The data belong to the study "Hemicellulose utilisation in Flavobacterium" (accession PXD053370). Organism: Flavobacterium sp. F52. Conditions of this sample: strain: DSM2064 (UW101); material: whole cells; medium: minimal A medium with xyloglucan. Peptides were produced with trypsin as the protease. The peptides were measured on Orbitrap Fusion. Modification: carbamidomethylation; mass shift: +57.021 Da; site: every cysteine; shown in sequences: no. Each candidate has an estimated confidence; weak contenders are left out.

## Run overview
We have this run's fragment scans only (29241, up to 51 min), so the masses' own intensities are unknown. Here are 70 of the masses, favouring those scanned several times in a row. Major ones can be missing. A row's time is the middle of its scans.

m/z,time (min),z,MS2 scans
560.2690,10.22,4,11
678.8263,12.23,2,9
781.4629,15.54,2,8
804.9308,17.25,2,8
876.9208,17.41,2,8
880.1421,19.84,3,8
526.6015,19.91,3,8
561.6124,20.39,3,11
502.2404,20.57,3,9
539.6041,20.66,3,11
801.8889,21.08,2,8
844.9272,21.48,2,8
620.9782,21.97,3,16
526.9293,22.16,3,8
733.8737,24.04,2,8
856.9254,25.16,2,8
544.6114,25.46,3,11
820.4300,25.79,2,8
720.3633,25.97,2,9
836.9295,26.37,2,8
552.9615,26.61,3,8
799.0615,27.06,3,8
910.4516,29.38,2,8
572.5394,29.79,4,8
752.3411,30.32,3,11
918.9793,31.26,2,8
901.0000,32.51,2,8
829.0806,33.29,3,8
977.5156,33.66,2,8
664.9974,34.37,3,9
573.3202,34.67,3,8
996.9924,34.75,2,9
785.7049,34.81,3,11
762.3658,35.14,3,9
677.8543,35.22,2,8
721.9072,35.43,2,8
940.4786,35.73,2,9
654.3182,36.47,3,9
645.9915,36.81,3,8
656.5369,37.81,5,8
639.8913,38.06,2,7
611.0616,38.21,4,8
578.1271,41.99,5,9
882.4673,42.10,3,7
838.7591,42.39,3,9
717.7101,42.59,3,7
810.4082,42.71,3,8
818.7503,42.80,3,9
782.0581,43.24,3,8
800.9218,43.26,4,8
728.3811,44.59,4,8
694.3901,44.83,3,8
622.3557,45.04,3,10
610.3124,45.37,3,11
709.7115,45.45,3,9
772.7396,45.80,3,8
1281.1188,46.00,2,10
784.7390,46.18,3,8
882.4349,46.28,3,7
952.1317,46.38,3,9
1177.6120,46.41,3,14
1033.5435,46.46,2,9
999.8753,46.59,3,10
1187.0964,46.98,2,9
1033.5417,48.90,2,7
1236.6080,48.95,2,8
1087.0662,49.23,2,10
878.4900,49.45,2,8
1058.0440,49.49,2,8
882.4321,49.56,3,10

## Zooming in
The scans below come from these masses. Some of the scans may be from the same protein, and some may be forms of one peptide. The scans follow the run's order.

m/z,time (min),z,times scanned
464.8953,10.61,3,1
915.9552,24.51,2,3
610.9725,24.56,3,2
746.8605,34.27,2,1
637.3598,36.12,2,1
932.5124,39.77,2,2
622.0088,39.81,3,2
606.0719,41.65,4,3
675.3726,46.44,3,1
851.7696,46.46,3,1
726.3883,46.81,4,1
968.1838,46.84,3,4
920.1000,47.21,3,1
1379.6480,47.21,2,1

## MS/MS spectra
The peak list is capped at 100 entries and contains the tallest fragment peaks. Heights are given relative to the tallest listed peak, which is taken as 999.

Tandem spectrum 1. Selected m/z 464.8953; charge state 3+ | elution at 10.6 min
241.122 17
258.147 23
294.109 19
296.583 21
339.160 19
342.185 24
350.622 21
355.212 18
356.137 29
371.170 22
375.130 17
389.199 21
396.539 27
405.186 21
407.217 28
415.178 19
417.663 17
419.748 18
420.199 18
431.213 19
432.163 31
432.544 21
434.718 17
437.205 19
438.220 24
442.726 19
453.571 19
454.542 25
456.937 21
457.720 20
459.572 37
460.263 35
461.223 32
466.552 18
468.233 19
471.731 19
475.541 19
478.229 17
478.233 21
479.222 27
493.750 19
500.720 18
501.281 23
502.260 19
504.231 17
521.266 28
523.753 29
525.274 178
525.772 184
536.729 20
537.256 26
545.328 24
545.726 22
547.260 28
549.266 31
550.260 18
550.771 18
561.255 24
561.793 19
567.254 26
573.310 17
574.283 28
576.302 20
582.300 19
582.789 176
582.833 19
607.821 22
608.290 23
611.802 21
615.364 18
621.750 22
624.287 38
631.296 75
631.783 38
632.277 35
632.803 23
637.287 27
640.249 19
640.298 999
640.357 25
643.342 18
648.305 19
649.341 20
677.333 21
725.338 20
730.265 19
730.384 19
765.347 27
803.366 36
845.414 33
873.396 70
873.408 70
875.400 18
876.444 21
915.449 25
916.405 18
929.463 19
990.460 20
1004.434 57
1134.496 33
Proposed peptides:
#1 IDDKRSEAAMEK	very high
Source protein: Sulfate adenylyltransferase subunit 2 (cysD, A0A1G5AV49, Flavobacterium anhuiense)
Ions assigned: 640.298: y11++, 525.772: y9++ isotope, 525.274: y9++, 582.789: y10++, 631.296: y11-H2O++, 631.783: y11-NH3++, 461.223: y8++, 549.266: y5, 574.283: y10-NH3++, 765.347: y7, 915.449: b8, 501.281: internal KRSE, 258.147: y2-H2O, 478.233: y4, 493.750: b9++, 550.260: b10-H2O++

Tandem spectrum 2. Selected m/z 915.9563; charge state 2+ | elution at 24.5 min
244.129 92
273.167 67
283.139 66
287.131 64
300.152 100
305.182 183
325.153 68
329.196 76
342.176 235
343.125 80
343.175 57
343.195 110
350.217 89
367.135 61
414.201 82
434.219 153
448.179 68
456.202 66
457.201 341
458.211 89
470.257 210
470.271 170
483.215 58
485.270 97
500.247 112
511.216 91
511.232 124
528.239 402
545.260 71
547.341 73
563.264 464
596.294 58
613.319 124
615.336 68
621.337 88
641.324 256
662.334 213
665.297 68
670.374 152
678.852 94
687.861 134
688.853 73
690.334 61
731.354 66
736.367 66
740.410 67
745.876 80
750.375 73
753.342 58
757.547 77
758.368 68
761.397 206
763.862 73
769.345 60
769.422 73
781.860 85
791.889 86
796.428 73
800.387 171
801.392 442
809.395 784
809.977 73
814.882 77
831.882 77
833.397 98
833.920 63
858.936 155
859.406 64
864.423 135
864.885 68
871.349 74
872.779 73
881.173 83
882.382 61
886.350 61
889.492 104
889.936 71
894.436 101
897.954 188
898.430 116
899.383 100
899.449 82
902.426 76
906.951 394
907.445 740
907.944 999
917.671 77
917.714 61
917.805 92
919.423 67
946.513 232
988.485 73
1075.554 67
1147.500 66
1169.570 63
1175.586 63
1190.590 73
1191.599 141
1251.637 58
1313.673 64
Proposed peptides:
#1 NVQDAIDEGKVVEETGK	very high
Source protein: Sulfate adenylyltransferase subunit 2 (cysD, A0A1G5AV49, Flavobacterium anhuiense)
Ions assigned: 907.944: precursor-NH3++ isotope, 809.395: y15++, 907.445: precursor-NH3++, 563.264: y5, 528.239: b5, 906.951: precursor-H2O++, 457.201: b4, 641.324: b6, 342.176: b3, 946.513: y9, 662.334: y6, 761.397: y7, 305.182: y3, 800.387: y15-H2O++, 858.936: y16++, 434.219: y4, 687.861: y13++, 500.247: a5, 889.492: y8, 300.152: internal DAI, 678.852: y13-H2O++, 511.216: b5-NH3, 763.862: b14++, 1190.590: y11, 545.260: y5-H2O, 325.153: b3-NH3, 1075.554: y10, 736.367: y14-H2O++, 1169.570: b11, 690.334: b13-H2O++, 1251.637: b12-NH3

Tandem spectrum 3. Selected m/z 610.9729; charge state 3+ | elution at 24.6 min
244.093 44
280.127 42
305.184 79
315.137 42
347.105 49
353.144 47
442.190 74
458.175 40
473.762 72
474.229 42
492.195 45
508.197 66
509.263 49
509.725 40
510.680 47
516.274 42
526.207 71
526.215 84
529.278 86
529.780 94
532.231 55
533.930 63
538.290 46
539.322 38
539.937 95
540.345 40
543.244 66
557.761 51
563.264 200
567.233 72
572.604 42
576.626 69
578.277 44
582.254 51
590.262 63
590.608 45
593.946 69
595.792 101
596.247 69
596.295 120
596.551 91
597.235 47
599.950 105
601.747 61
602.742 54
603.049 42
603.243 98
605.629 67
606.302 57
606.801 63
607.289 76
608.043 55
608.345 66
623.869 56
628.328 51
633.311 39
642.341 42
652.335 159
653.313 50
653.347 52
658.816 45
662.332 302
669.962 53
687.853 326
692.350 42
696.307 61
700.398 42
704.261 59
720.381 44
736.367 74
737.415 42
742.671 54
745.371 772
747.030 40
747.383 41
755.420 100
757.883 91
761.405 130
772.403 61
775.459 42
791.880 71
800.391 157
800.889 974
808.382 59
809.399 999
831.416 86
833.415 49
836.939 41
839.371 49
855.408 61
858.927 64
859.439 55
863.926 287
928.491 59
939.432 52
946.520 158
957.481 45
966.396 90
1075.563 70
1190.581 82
Same neutral mass as scan 2, at another charge and at about the same time. Recurring here: that scan's y6, y7, y9, y10, y11, y13++, y15++ and y16++.
Proposed peptides:
#1 NVQDAIDEGKVVEETGK	very high
Source protein: Sulfate adenylyltransferase subunit 2 (cysD, A0A1G5AV49, Flavobacterium anhuiense)
Ions assigned: 809.399: y15++, 800.889: y15-NH3++, 745.371: y14++, 687.853: y13++, 662.332: y6, 563.264: y5, 652.335: y12++, 946.520: y9, 800.391: y15-H2O++, 761.405: y7, 596.295: y11++ isotope, 595.792: y11++, 539.937: y15+++, 529.780: y10-NH3++, 529.278: y10-H2O++, 1190.581: y11, 305.184: y3, 736.367: y14-H2O++, 473.762: y9++, 1075.563: y10, 858.927: y16++, 538.290: y10++, 244.093: internal QD

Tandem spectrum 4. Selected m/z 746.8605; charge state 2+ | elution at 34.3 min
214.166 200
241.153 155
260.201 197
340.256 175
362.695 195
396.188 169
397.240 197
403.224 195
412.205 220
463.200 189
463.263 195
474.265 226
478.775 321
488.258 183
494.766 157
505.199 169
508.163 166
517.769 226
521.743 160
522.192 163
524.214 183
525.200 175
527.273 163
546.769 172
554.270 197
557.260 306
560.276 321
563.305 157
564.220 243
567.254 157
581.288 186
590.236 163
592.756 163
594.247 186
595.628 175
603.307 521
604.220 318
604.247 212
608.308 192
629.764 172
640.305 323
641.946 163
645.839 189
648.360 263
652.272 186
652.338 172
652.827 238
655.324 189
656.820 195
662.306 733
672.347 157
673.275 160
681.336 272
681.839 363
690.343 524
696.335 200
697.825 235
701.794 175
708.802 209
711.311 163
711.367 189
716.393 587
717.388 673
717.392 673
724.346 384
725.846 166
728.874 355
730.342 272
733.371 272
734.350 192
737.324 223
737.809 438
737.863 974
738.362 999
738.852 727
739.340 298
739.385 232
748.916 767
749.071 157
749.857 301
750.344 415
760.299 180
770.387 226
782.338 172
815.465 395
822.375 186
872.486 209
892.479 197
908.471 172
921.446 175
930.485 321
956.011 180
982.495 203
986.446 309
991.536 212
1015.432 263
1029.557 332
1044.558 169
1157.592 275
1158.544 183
Proposed peptides:
#1 MGFNNGGVLEAVER	very high
Source protein: Dihydroorotate dehydrogenase (quinone) (pyrD, A0AAC9CXP4, Flavobacterium anhuiense)
Ions assigned: 738.362: precursor-NH3++, 737.863: precursor-H2O++, 716.393: y6, 603.307: y5, 815.465: y7, 681.839: y13++ isotope, 604.220: b6-NH3, 1157.592: y11, 681.336: y13++, 564.220: b5, 652.827: y12++, 474.265: y4, 872.486: y8, 403.224: y3, 760.299: b8-NH3, 672.347: y13-H2O++

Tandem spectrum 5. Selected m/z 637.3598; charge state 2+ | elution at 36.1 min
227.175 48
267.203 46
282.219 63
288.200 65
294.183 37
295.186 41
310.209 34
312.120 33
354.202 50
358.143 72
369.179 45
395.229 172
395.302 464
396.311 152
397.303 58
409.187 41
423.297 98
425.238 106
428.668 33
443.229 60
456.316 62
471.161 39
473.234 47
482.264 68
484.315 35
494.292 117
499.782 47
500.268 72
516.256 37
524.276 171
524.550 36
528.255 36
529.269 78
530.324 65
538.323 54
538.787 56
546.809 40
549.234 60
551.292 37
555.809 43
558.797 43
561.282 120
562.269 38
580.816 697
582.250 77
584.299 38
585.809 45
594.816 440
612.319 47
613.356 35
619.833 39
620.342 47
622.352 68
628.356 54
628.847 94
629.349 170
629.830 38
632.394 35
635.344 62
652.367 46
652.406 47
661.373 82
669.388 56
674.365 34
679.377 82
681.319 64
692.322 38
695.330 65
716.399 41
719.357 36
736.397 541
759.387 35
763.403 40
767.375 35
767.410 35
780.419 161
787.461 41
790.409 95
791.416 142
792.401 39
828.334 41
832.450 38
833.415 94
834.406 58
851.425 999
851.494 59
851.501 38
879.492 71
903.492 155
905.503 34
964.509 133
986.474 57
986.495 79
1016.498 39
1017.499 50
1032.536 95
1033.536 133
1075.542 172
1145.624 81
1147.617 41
Proposed peptides:
#1 KLEIEMLEIR	high
Source protein: histidine kinase (phoR_2, A0AAC9D1N9, Flavobacterium anhuiense)
Ions assigned: 903.492: y7, 790.409: y6, 1032.536: y8, 628.847: precursor-NH3++, 661.373: y5, 1145.624: y9, 288.200: y2, 530.324: y4, 456.316: a4, 628.356: precursor-H2O++, 354.202: b3-NH3, 484.315: b4, 613.356: b5

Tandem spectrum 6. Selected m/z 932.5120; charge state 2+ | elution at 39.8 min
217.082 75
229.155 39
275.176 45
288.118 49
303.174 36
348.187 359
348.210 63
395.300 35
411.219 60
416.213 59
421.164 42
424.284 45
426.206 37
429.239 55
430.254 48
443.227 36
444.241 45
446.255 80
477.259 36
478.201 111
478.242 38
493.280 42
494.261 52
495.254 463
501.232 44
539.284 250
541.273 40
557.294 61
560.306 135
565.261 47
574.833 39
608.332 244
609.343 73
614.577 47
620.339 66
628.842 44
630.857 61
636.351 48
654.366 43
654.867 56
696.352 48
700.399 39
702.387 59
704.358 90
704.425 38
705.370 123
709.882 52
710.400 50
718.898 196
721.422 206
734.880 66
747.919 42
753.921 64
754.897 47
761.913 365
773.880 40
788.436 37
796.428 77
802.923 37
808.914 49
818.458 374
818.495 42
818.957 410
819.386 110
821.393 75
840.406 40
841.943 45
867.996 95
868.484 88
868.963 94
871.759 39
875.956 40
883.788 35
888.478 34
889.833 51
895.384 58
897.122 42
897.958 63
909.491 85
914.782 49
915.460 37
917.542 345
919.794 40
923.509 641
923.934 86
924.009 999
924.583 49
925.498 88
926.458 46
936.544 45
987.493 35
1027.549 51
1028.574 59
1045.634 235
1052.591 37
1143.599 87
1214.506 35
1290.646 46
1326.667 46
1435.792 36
Proposed peptides:
#1 EVISQFDKPVLLFSGGK	very high
Source protein: Sulfate adenylyltransferase subunit 2 (cysD, A0A1G5AV49, Flavobacterium anhuiense)
Ions assigned: 924.009: precursor-H2O++ isotope, 923.509: precursor-H2O++, 495.254: y5, 818.957: y15++ isotope, 818.458: y15++, 761.913: y14++, 348.187: y4, 917.542: y9, 539.284: b5-H2O, 608.332: y6, 1045.634: y10, 721.422: y7, 819.386: b7, 867.996: y16++, 704.358: b6, 1143.599: b10, 620.339: b11-NH3++, 557.294: b5, 411.219: b4-H2O, 654.867: y12++ isotope, 709.882: y13-NH3++, 628.842: b11++, 654.366: y12++, 1435.792: y13

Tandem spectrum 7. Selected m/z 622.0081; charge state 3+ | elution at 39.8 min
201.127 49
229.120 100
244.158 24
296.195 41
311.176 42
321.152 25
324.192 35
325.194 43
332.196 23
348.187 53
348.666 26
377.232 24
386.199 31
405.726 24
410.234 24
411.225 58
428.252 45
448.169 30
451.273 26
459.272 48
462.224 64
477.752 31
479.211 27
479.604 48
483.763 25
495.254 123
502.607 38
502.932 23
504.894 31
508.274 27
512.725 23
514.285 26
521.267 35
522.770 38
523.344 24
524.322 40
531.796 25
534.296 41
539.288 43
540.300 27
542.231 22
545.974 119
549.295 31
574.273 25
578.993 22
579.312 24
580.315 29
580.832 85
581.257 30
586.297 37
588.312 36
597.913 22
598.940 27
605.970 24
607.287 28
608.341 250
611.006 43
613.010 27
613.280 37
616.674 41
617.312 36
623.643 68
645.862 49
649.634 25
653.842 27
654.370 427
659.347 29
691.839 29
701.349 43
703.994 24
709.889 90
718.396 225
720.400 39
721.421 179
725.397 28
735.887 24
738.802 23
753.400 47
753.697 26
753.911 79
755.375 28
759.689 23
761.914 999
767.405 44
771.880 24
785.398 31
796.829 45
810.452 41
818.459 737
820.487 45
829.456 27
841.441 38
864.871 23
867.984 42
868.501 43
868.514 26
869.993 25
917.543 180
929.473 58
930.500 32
The same neutral mass as scan 6, in a different charge state and at about the same time. Shared peaks include that scan's y5, y6, y7, y9, y12++, y14++, y15++ and y16++.
Proposed peptides:
#1 EVISQFDKPVLLFSGGK	very high
Source protein: Sulfate adenylyltransferase subunit 2 (cysD, A0A1G5AV49, Flavobacterium anhuiense)
Ions assigned: 761.914: y14++, 818.459: y15++, 654.370: y12++, 608.341: y6, 718.396: y13++, 917.543: y9, 721.421: y7, 495.254: y5, 545.974: y15+++, 229.120: b2, 709.889: y13-NH3++, 580.832: y11++, 411.225: b4-H2O, 929.473: b8-H2O, 348.187: y4, 645.862: y12-NH3++, 459.272: y9++, 753.400: y14-NH3++, 820.487: y8, 539.288: b5-H2O, 867.984: y16++, 522.770: b9++, 324.192: b3-H2O, 578.993: y16+++

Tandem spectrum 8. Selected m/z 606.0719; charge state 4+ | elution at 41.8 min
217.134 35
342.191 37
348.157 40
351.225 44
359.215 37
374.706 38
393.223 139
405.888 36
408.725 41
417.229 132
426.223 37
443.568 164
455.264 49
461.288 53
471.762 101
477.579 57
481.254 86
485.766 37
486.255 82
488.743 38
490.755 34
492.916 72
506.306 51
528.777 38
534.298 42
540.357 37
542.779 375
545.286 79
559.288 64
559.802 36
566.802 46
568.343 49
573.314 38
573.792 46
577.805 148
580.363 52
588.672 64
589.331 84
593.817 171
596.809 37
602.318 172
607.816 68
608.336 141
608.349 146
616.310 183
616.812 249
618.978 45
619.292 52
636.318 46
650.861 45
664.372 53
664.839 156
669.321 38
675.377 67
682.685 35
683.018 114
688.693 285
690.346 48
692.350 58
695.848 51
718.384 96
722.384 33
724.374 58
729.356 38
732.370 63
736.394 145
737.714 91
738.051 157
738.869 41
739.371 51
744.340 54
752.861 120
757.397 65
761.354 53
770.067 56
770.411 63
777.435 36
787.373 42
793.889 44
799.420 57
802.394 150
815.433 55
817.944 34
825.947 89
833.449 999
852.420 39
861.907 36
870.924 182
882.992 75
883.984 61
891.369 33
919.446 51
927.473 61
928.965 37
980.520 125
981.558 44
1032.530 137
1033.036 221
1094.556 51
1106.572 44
Proposed peptides:
#1 IPFPLLHVDTGHNFPETIAFR	very high
Source protein: Sulfate adenylyltransferase subunit 2 (cysD, A0A1G5AV49, Flavobacterium anhuiense)
Ions assigned: 833.449: y7, 688.693: y18+++, 616.812: y10++ isotope, 1033.036: y18++ isotope, 616.310: y10++, 870.924: y15++, 738.051: y19+++ isotope, 802.394: y14++, 736.394: y6, 393.223: y3, 1032.530: y18++, 417.229: y7++, 980.520: y8, 752.861: y13++, 718.384: y6-H2O, 737.714: y19+++, 481.254: b13+++, 675.377: internal PLLHVD, 927.473: y16++, 770.067: y20+++, 815.433: y7-H2O, 744.340: y13-NH3++, 461.288: internal PLLH, 506.306: y4, 1094.556: y9, 455.264: b4, 568.343: b5, 636.318: y11-NH3++, 793.889: y14-NH3++, 540.357: a5, 861.907: y15-H2O++, 490.755: y8++

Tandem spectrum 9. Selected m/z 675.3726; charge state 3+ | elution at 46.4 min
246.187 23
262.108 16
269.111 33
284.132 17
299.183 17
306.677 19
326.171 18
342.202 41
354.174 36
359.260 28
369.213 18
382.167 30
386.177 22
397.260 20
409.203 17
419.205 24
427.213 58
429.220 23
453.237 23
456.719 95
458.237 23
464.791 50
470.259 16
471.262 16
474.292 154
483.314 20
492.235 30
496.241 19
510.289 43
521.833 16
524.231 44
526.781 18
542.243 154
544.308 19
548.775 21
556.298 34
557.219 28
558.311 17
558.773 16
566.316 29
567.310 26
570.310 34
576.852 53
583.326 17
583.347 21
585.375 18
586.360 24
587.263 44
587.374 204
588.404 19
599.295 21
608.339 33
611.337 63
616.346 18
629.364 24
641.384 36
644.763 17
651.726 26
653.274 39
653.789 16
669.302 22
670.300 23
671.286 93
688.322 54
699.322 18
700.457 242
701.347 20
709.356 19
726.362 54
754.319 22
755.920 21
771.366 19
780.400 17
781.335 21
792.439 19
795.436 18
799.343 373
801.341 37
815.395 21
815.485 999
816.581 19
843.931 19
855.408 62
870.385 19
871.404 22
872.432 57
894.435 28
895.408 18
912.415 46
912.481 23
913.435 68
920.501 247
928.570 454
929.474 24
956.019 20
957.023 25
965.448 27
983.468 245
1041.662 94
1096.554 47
Proposed peptides:
#1 IAPDLTDEQLLDIIDIVK	very high
Source protein: Dihydroorotate dehydrogenase (quinone) (pyrD, A0AAC9CXP4, Flavobacterium anhuiense)
Ions assigned: 815.485: y7, 928.570: y8, 920.501: y16++, 983.468: b9, 700.457: y6, 587.374: y5, 474.292: y4, 542.243: internal PDLTD, 1041.662: y9, 671.286: internal PDLTDE, 611.337: b6, 855.408: b8, 726.362: b7, 576.852: y10-NH3++, 464.791: y8++, 1096.554: b10, 510.289: b5, 342.202: internal LLD, 359.260: y3, 965.448: b9-H2O, 583.347: a6, 956.019: y17++, 326.171: internal PDL, 470.259: internal QLLD

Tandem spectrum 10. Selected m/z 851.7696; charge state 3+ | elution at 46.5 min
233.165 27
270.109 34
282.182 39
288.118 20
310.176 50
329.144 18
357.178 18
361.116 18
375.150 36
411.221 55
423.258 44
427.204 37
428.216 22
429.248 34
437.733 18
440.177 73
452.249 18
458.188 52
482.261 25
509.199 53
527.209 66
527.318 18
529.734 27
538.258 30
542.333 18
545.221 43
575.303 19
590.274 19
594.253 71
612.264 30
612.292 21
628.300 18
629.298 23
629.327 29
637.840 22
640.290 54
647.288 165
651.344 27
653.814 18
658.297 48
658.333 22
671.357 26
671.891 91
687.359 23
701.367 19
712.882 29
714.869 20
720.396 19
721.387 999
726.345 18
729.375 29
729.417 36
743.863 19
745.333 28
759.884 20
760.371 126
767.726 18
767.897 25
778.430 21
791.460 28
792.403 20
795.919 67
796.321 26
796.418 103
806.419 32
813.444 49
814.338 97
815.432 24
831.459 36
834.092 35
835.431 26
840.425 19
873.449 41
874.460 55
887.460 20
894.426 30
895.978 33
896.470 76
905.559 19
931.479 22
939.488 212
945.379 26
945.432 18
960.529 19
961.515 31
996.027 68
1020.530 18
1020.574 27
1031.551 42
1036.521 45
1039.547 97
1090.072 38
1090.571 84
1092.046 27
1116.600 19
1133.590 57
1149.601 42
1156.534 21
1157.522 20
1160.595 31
Proposed peptides:
#1 ESASTSISSLGLDGVLYLLGYHDR	high
Source protein: Phosphoserine phosphatase (NU08_4064, A0A444VTL3, Flavobacterium anhuiense)
Ions assigned: 939.488: y17++, 647.288: y5, 760.371: y6, 796.418: y14++ isotope, 1039.547: y19++, 1090.571: y20++ isotope, 996.027: y18++, 795.919: y14++, 458.188: b5-H2O, 658.297: b7-H2O, 1036.521: y8, 545.221: b6-H2O, 1149.601: y9, 873.449: y7, 1090.072: y20++, 427.204: y3, 375.150: b4, 270.109: b3-H2O, 895.978: y16++, 1160.595: y22-NH3++, 745.333: b8-H2O, 887.460: y16-NH3++, 288.118: b3, 575.303: y9++
Probably co-isolated: FIPALEAFNYILYK (2+), giving 310.176: y2, 423.258: y3, 429.248: b4, 542.333: b5, 813.444: y6, 1031.551: y8

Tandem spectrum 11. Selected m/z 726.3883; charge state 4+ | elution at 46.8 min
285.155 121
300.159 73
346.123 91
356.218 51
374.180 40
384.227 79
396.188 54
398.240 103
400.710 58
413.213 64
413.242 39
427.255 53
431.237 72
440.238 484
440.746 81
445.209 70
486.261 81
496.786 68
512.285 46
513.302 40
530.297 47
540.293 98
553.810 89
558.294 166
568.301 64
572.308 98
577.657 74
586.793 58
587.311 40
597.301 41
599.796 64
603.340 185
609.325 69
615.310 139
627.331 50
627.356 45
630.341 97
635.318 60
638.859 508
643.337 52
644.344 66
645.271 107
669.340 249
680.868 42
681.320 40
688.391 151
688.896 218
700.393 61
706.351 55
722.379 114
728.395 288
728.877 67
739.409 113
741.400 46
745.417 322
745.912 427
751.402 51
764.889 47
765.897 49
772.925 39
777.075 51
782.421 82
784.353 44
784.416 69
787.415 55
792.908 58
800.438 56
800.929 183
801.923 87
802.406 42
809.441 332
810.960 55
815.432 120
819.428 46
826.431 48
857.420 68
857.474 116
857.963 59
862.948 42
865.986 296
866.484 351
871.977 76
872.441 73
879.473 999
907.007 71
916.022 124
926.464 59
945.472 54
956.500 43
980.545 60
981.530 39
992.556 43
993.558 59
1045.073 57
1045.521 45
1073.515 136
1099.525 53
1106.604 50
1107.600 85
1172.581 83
Proposed peptides:
#1 MALLEGLSEEVLQNVAVNLPITQGAHR	very high
Source protein: Phosphoserine phosphatase (NU08_4064, A0A444VTL3, Flavobacterium anhuiense)
Ions assigned: 879.473: y8, 638.859: y12++, 440.238: y4, 745.912: y14++ isotope, 866.484: y16++ isotope, 809.441: y15++, 745.417: y14++, 865.986: y16++, 728.395: b7, 669.340: y6, 688.896: y13++ isotope, 603.340: y11++, 800.929: y15-NH3++, 558.294: b5, 688.391: y13++, 615.310: b6, 1073.515: b10, 285.155: internal NVA, 815.432: b8, 857.474: y16-NH3++, 398.240: internal AVNL, 540.293: b5-H2O, 630.341: y12-NH3++, 346.123: internal SEE, 553.810: y10++, 1172.581: b11, 782.421: y7, 577.657: y16+++, 431.237: y8-H2O++, 907.007: y17-NH3++, 496.786: y9++, 413.213: internal QNVA, 568.301: y5, 926.464: b9-H2O, 800.438: y15-H2O++, 427.255: internal ALLE, 356.218: internal LLE, 1106.604: y10, 530.297: a5, 1045.521: a10, 992.556: y9, 597.301: b6-H2O

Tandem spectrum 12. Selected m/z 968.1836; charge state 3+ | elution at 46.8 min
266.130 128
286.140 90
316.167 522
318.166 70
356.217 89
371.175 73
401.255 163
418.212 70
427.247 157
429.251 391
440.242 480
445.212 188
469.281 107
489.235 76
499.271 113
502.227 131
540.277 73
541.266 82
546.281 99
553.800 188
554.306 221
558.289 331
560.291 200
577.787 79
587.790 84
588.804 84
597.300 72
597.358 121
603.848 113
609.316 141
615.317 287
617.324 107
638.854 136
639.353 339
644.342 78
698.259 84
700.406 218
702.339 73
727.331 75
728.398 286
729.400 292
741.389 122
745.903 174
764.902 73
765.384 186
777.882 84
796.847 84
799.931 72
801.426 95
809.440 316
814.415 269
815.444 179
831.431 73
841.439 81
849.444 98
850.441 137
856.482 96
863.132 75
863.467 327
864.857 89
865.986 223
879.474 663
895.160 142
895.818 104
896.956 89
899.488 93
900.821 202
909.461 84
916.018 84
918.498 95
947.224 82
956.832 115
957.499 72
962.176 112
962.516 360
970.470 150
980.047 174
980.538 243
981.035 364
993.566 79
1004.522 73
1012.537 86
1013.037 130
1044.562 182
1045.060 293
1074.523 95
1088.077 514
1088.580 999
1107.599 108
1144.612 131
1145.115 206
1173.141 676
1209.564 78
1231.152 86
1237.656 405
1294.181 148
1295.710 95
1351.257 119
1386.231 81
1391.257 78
The same neutral mass as scan 11, at another charge and at about the same time. Shared peaks include scan 11's b7, b8, y4, y8, y10++, y12++, y15++ and y16++.
Proposed peptides:
#1 MALLEGLSEEVLQNVAVNLPITQGAHR	very high
Source protein: Phosphoserine phosphatase (NU08_4064, A0A444VTL3, Flavobacterium anhuiense)
Ions assigned: 1088.580: y10-H2O, 1173.141: y22++, 879.474: y8, 316.167: b3, 1088.077: y20++, 440.242: y4, 1237.656: y23++, 429.251: b4, 962.516: precursor-NH3+++, 558.289: b5, 809.440: y15++, 1045.060: y19++ isotope, 615.317: b6, 728.398: b7, 865.986: y16++, 554.306: y10++ isotope, 700.406: a7, 1145.115: y21++ isotope, 900.821: y25+++, 553.800: y10++, 1044.562: y19++, 815.444: b8, 980.047: y18++, 401.255: a4, 1294.181: y24++, 638.854: y12++, 1144.612: y21++, 962.176: precursor-H2O+++, 356.217: internal LLE, 1386.231: y26++, 863.132: y24+++, 540.277: b5-H2O, 597.300: b6-H2O

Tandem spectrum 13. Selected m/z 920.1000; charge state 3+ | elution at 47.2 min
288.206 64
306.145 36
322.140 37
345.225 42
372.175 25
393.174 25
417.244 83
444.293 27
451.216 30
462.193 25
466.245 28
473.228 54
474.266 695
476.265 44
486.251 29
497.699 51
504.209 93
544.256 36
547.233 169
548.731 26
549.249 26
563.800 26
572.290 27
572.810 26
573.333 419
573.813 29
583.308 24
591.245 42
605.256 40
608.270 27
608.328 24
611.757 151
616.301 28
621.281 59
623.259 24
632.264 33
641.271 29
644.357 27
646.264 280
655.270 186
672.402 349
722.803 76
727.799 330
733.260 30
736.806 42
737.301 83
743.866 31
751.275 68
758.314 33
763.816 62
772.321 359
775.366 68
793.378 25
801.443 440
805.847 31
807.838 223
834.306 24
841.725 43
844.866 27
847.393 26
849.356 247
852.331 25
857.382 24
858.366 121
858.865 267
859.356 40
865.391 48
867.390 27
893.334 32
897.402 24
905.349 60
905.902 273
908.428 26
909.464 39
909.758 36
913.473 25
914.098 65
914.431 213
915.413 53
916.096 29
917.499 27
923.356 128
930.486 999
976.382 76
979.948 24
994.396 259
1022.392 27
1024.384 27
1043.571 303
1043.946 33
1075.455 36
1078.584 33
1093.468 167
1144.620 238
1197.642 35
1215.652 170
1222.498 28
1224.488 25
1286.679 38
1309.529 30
Proposed peptides:
#1 TVGDMSCTAAVESYAATIEEVVGEIR	very high
Source protein: Sulfate adenylyltransferase subunit 2 (cysD, A0A1G5AV49, Flavobacterium anhuiense)
Ions assigned: 930.486: y8, 474.266: y4, 801.443: y7, 573.333: y5, 672.402: y6, 1043.571: y9, 994.396: b10, 1144.620: y10, 914.431: precursor-NH3+++, 1215.652: y11, 1093.468: b11, 923.356: b9, 504.209: b5, 417.244: y3, 976.382: b10-H2O, 751.275: b7, 914.098: precursor-H2O+++, 288.206: y2, 905.349: b9-H2O, 591.245: b6, 909.464: y17-H2O++, 1286.679: y12, 322.140: internal SYA, 1075.455: b11-H2O, 306.145: internal YAA, 1197.642: y11-H2O, 1309.529: b13, 733.260: b7-H2O, 1222.498: b12, 572.810: y10++, 563.800: y10-H2O++, 372.175: internal IEE, 852.331: b8, 393.174: internal SYAA, 913.473: y8-NH3, 608.328: y11++, 834.306: b8-H2O

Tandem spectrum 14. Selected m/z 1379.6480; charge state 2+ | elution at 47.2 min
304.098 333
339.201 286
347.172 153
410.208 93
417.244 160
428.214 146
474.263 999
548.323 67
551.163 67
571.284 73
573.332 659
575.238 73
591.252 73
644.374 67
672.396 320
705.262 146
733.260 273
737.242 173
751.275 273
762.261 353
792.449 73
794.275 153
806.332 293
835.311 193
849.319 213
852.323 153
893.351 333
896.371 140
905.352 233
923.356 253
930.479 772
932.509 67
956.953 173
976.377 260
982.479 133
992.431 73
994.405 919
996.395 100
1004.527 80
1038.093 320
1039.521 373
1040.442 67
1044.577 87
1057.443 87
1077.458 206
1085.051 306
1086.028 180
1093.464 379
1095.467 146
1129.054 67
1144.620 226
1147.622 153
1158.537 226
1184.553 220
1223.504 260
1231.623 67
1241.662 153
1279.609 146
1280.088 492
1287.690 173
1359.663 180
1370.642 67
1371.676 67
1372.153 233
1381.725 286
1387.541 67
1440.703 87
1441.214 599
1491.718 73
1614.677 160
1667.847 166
Same neutral mass as scan 13, in a different charge state and at about the same time. Shared peaks include scan 13's b10, b11, y3, y4, y5, y6, y8 and y10.
Proposed peptides:
#1 TVGDMSCTAAVESYAATIEEVVGEIR	very high
Source protein: Sulfate adenylyltransferase subunit 2 (cysD, A0A1G5AV49, Flavobacterium anhuiense)
Ions assigned: 474.263: y4, 994.405: b10, 930.479: y8, 573.332: y5, 1093.464: b11, 304.098: internal GDM, 672.396: y6, 733.260: b7-H2O, 751.275: b7, 976.377: b10-H2O, 923.356: b9, 905.352: b9-H2O, 1144.620: y10, 1184.553: y22-H2O++, 417.244: y3, 1614.677: b16, 852.323: b8, 1279.609: y24++, 1004.527: y19++, 591.252: b6, 1370.642: precursor-H2O++

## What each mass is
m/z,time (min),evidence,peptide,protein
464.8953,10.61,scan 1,IDDKRSEAAMEK,cysD
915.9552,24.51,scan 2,NVQDAIDEGKVVEETGK,cysD
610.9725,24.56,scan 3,NVQDAIDEGKVVEETGK,cysD
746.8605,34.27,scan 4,MGFNNGGVLEAVER,pyrD
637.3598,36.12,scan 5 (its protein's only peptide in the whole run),KLEIEMLEIR,histidine kinase (A0AAC9D1N9) (rests on one peptide)
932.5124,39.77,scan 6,EVISQFDKPVLLFSGGK,cysD
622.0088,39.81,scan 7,EVISQFDKPVLLFSGGK,cysD
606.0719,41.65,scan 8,IPFPLLHVDTGHNFPETIAFR,cysD
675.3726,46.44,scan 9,IAPDLTDEQLLDIIDIVK,pyrD
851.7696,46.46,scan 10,ESASTSISSLGLDGVLYLLGYHDR,Phosphoserine phosphatase (A0A444VTL3)
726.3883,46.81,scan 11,MALLEGLSEEVLQNVAVNLPITQGAHR,Phosphoserine phosphatase (A0A444VTL3)
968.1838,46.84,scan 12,MALLEGLSEEVLQNVAVNLPITQGAHR,Phosphoserine phosphatase (A0A444VTL3)
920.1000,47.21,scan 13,TVGDMSCTAAVESYAATIEEVVGEIR,cysD
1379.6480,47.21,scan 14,TVGDMSCTAAVESYAATIEEVVGEIR,cysD

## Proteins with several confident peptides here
- Scans 1, 2, 3, 6, 7, 8, 13 and 14: 5 peptides of Sulfate adenylyltransferase subunit 2 (cysD, A0A1G5AV49, Flavobacterium anhuiense). These scans cover residues 20-36, 54-74, 89-105, 245-270 and 281-292 of its 299 residues.
- Scans 4 and 9: 2 peptides of Dihydroorotate dehydrogenase (quinone) (pyrD, A0AAC9CXP4, Flavobacterium anhuiense). These scans cover residues 118-131 and 223-240 of its 344 residues.
- Scans 10, 11 and 12: 2 peptides of Phosphoserine phosphatase (NU08_4064, A0A444VTL3, Flavobacterium anhuiense). These scans cover residues 273-299 and 408-431 of its 436 residues.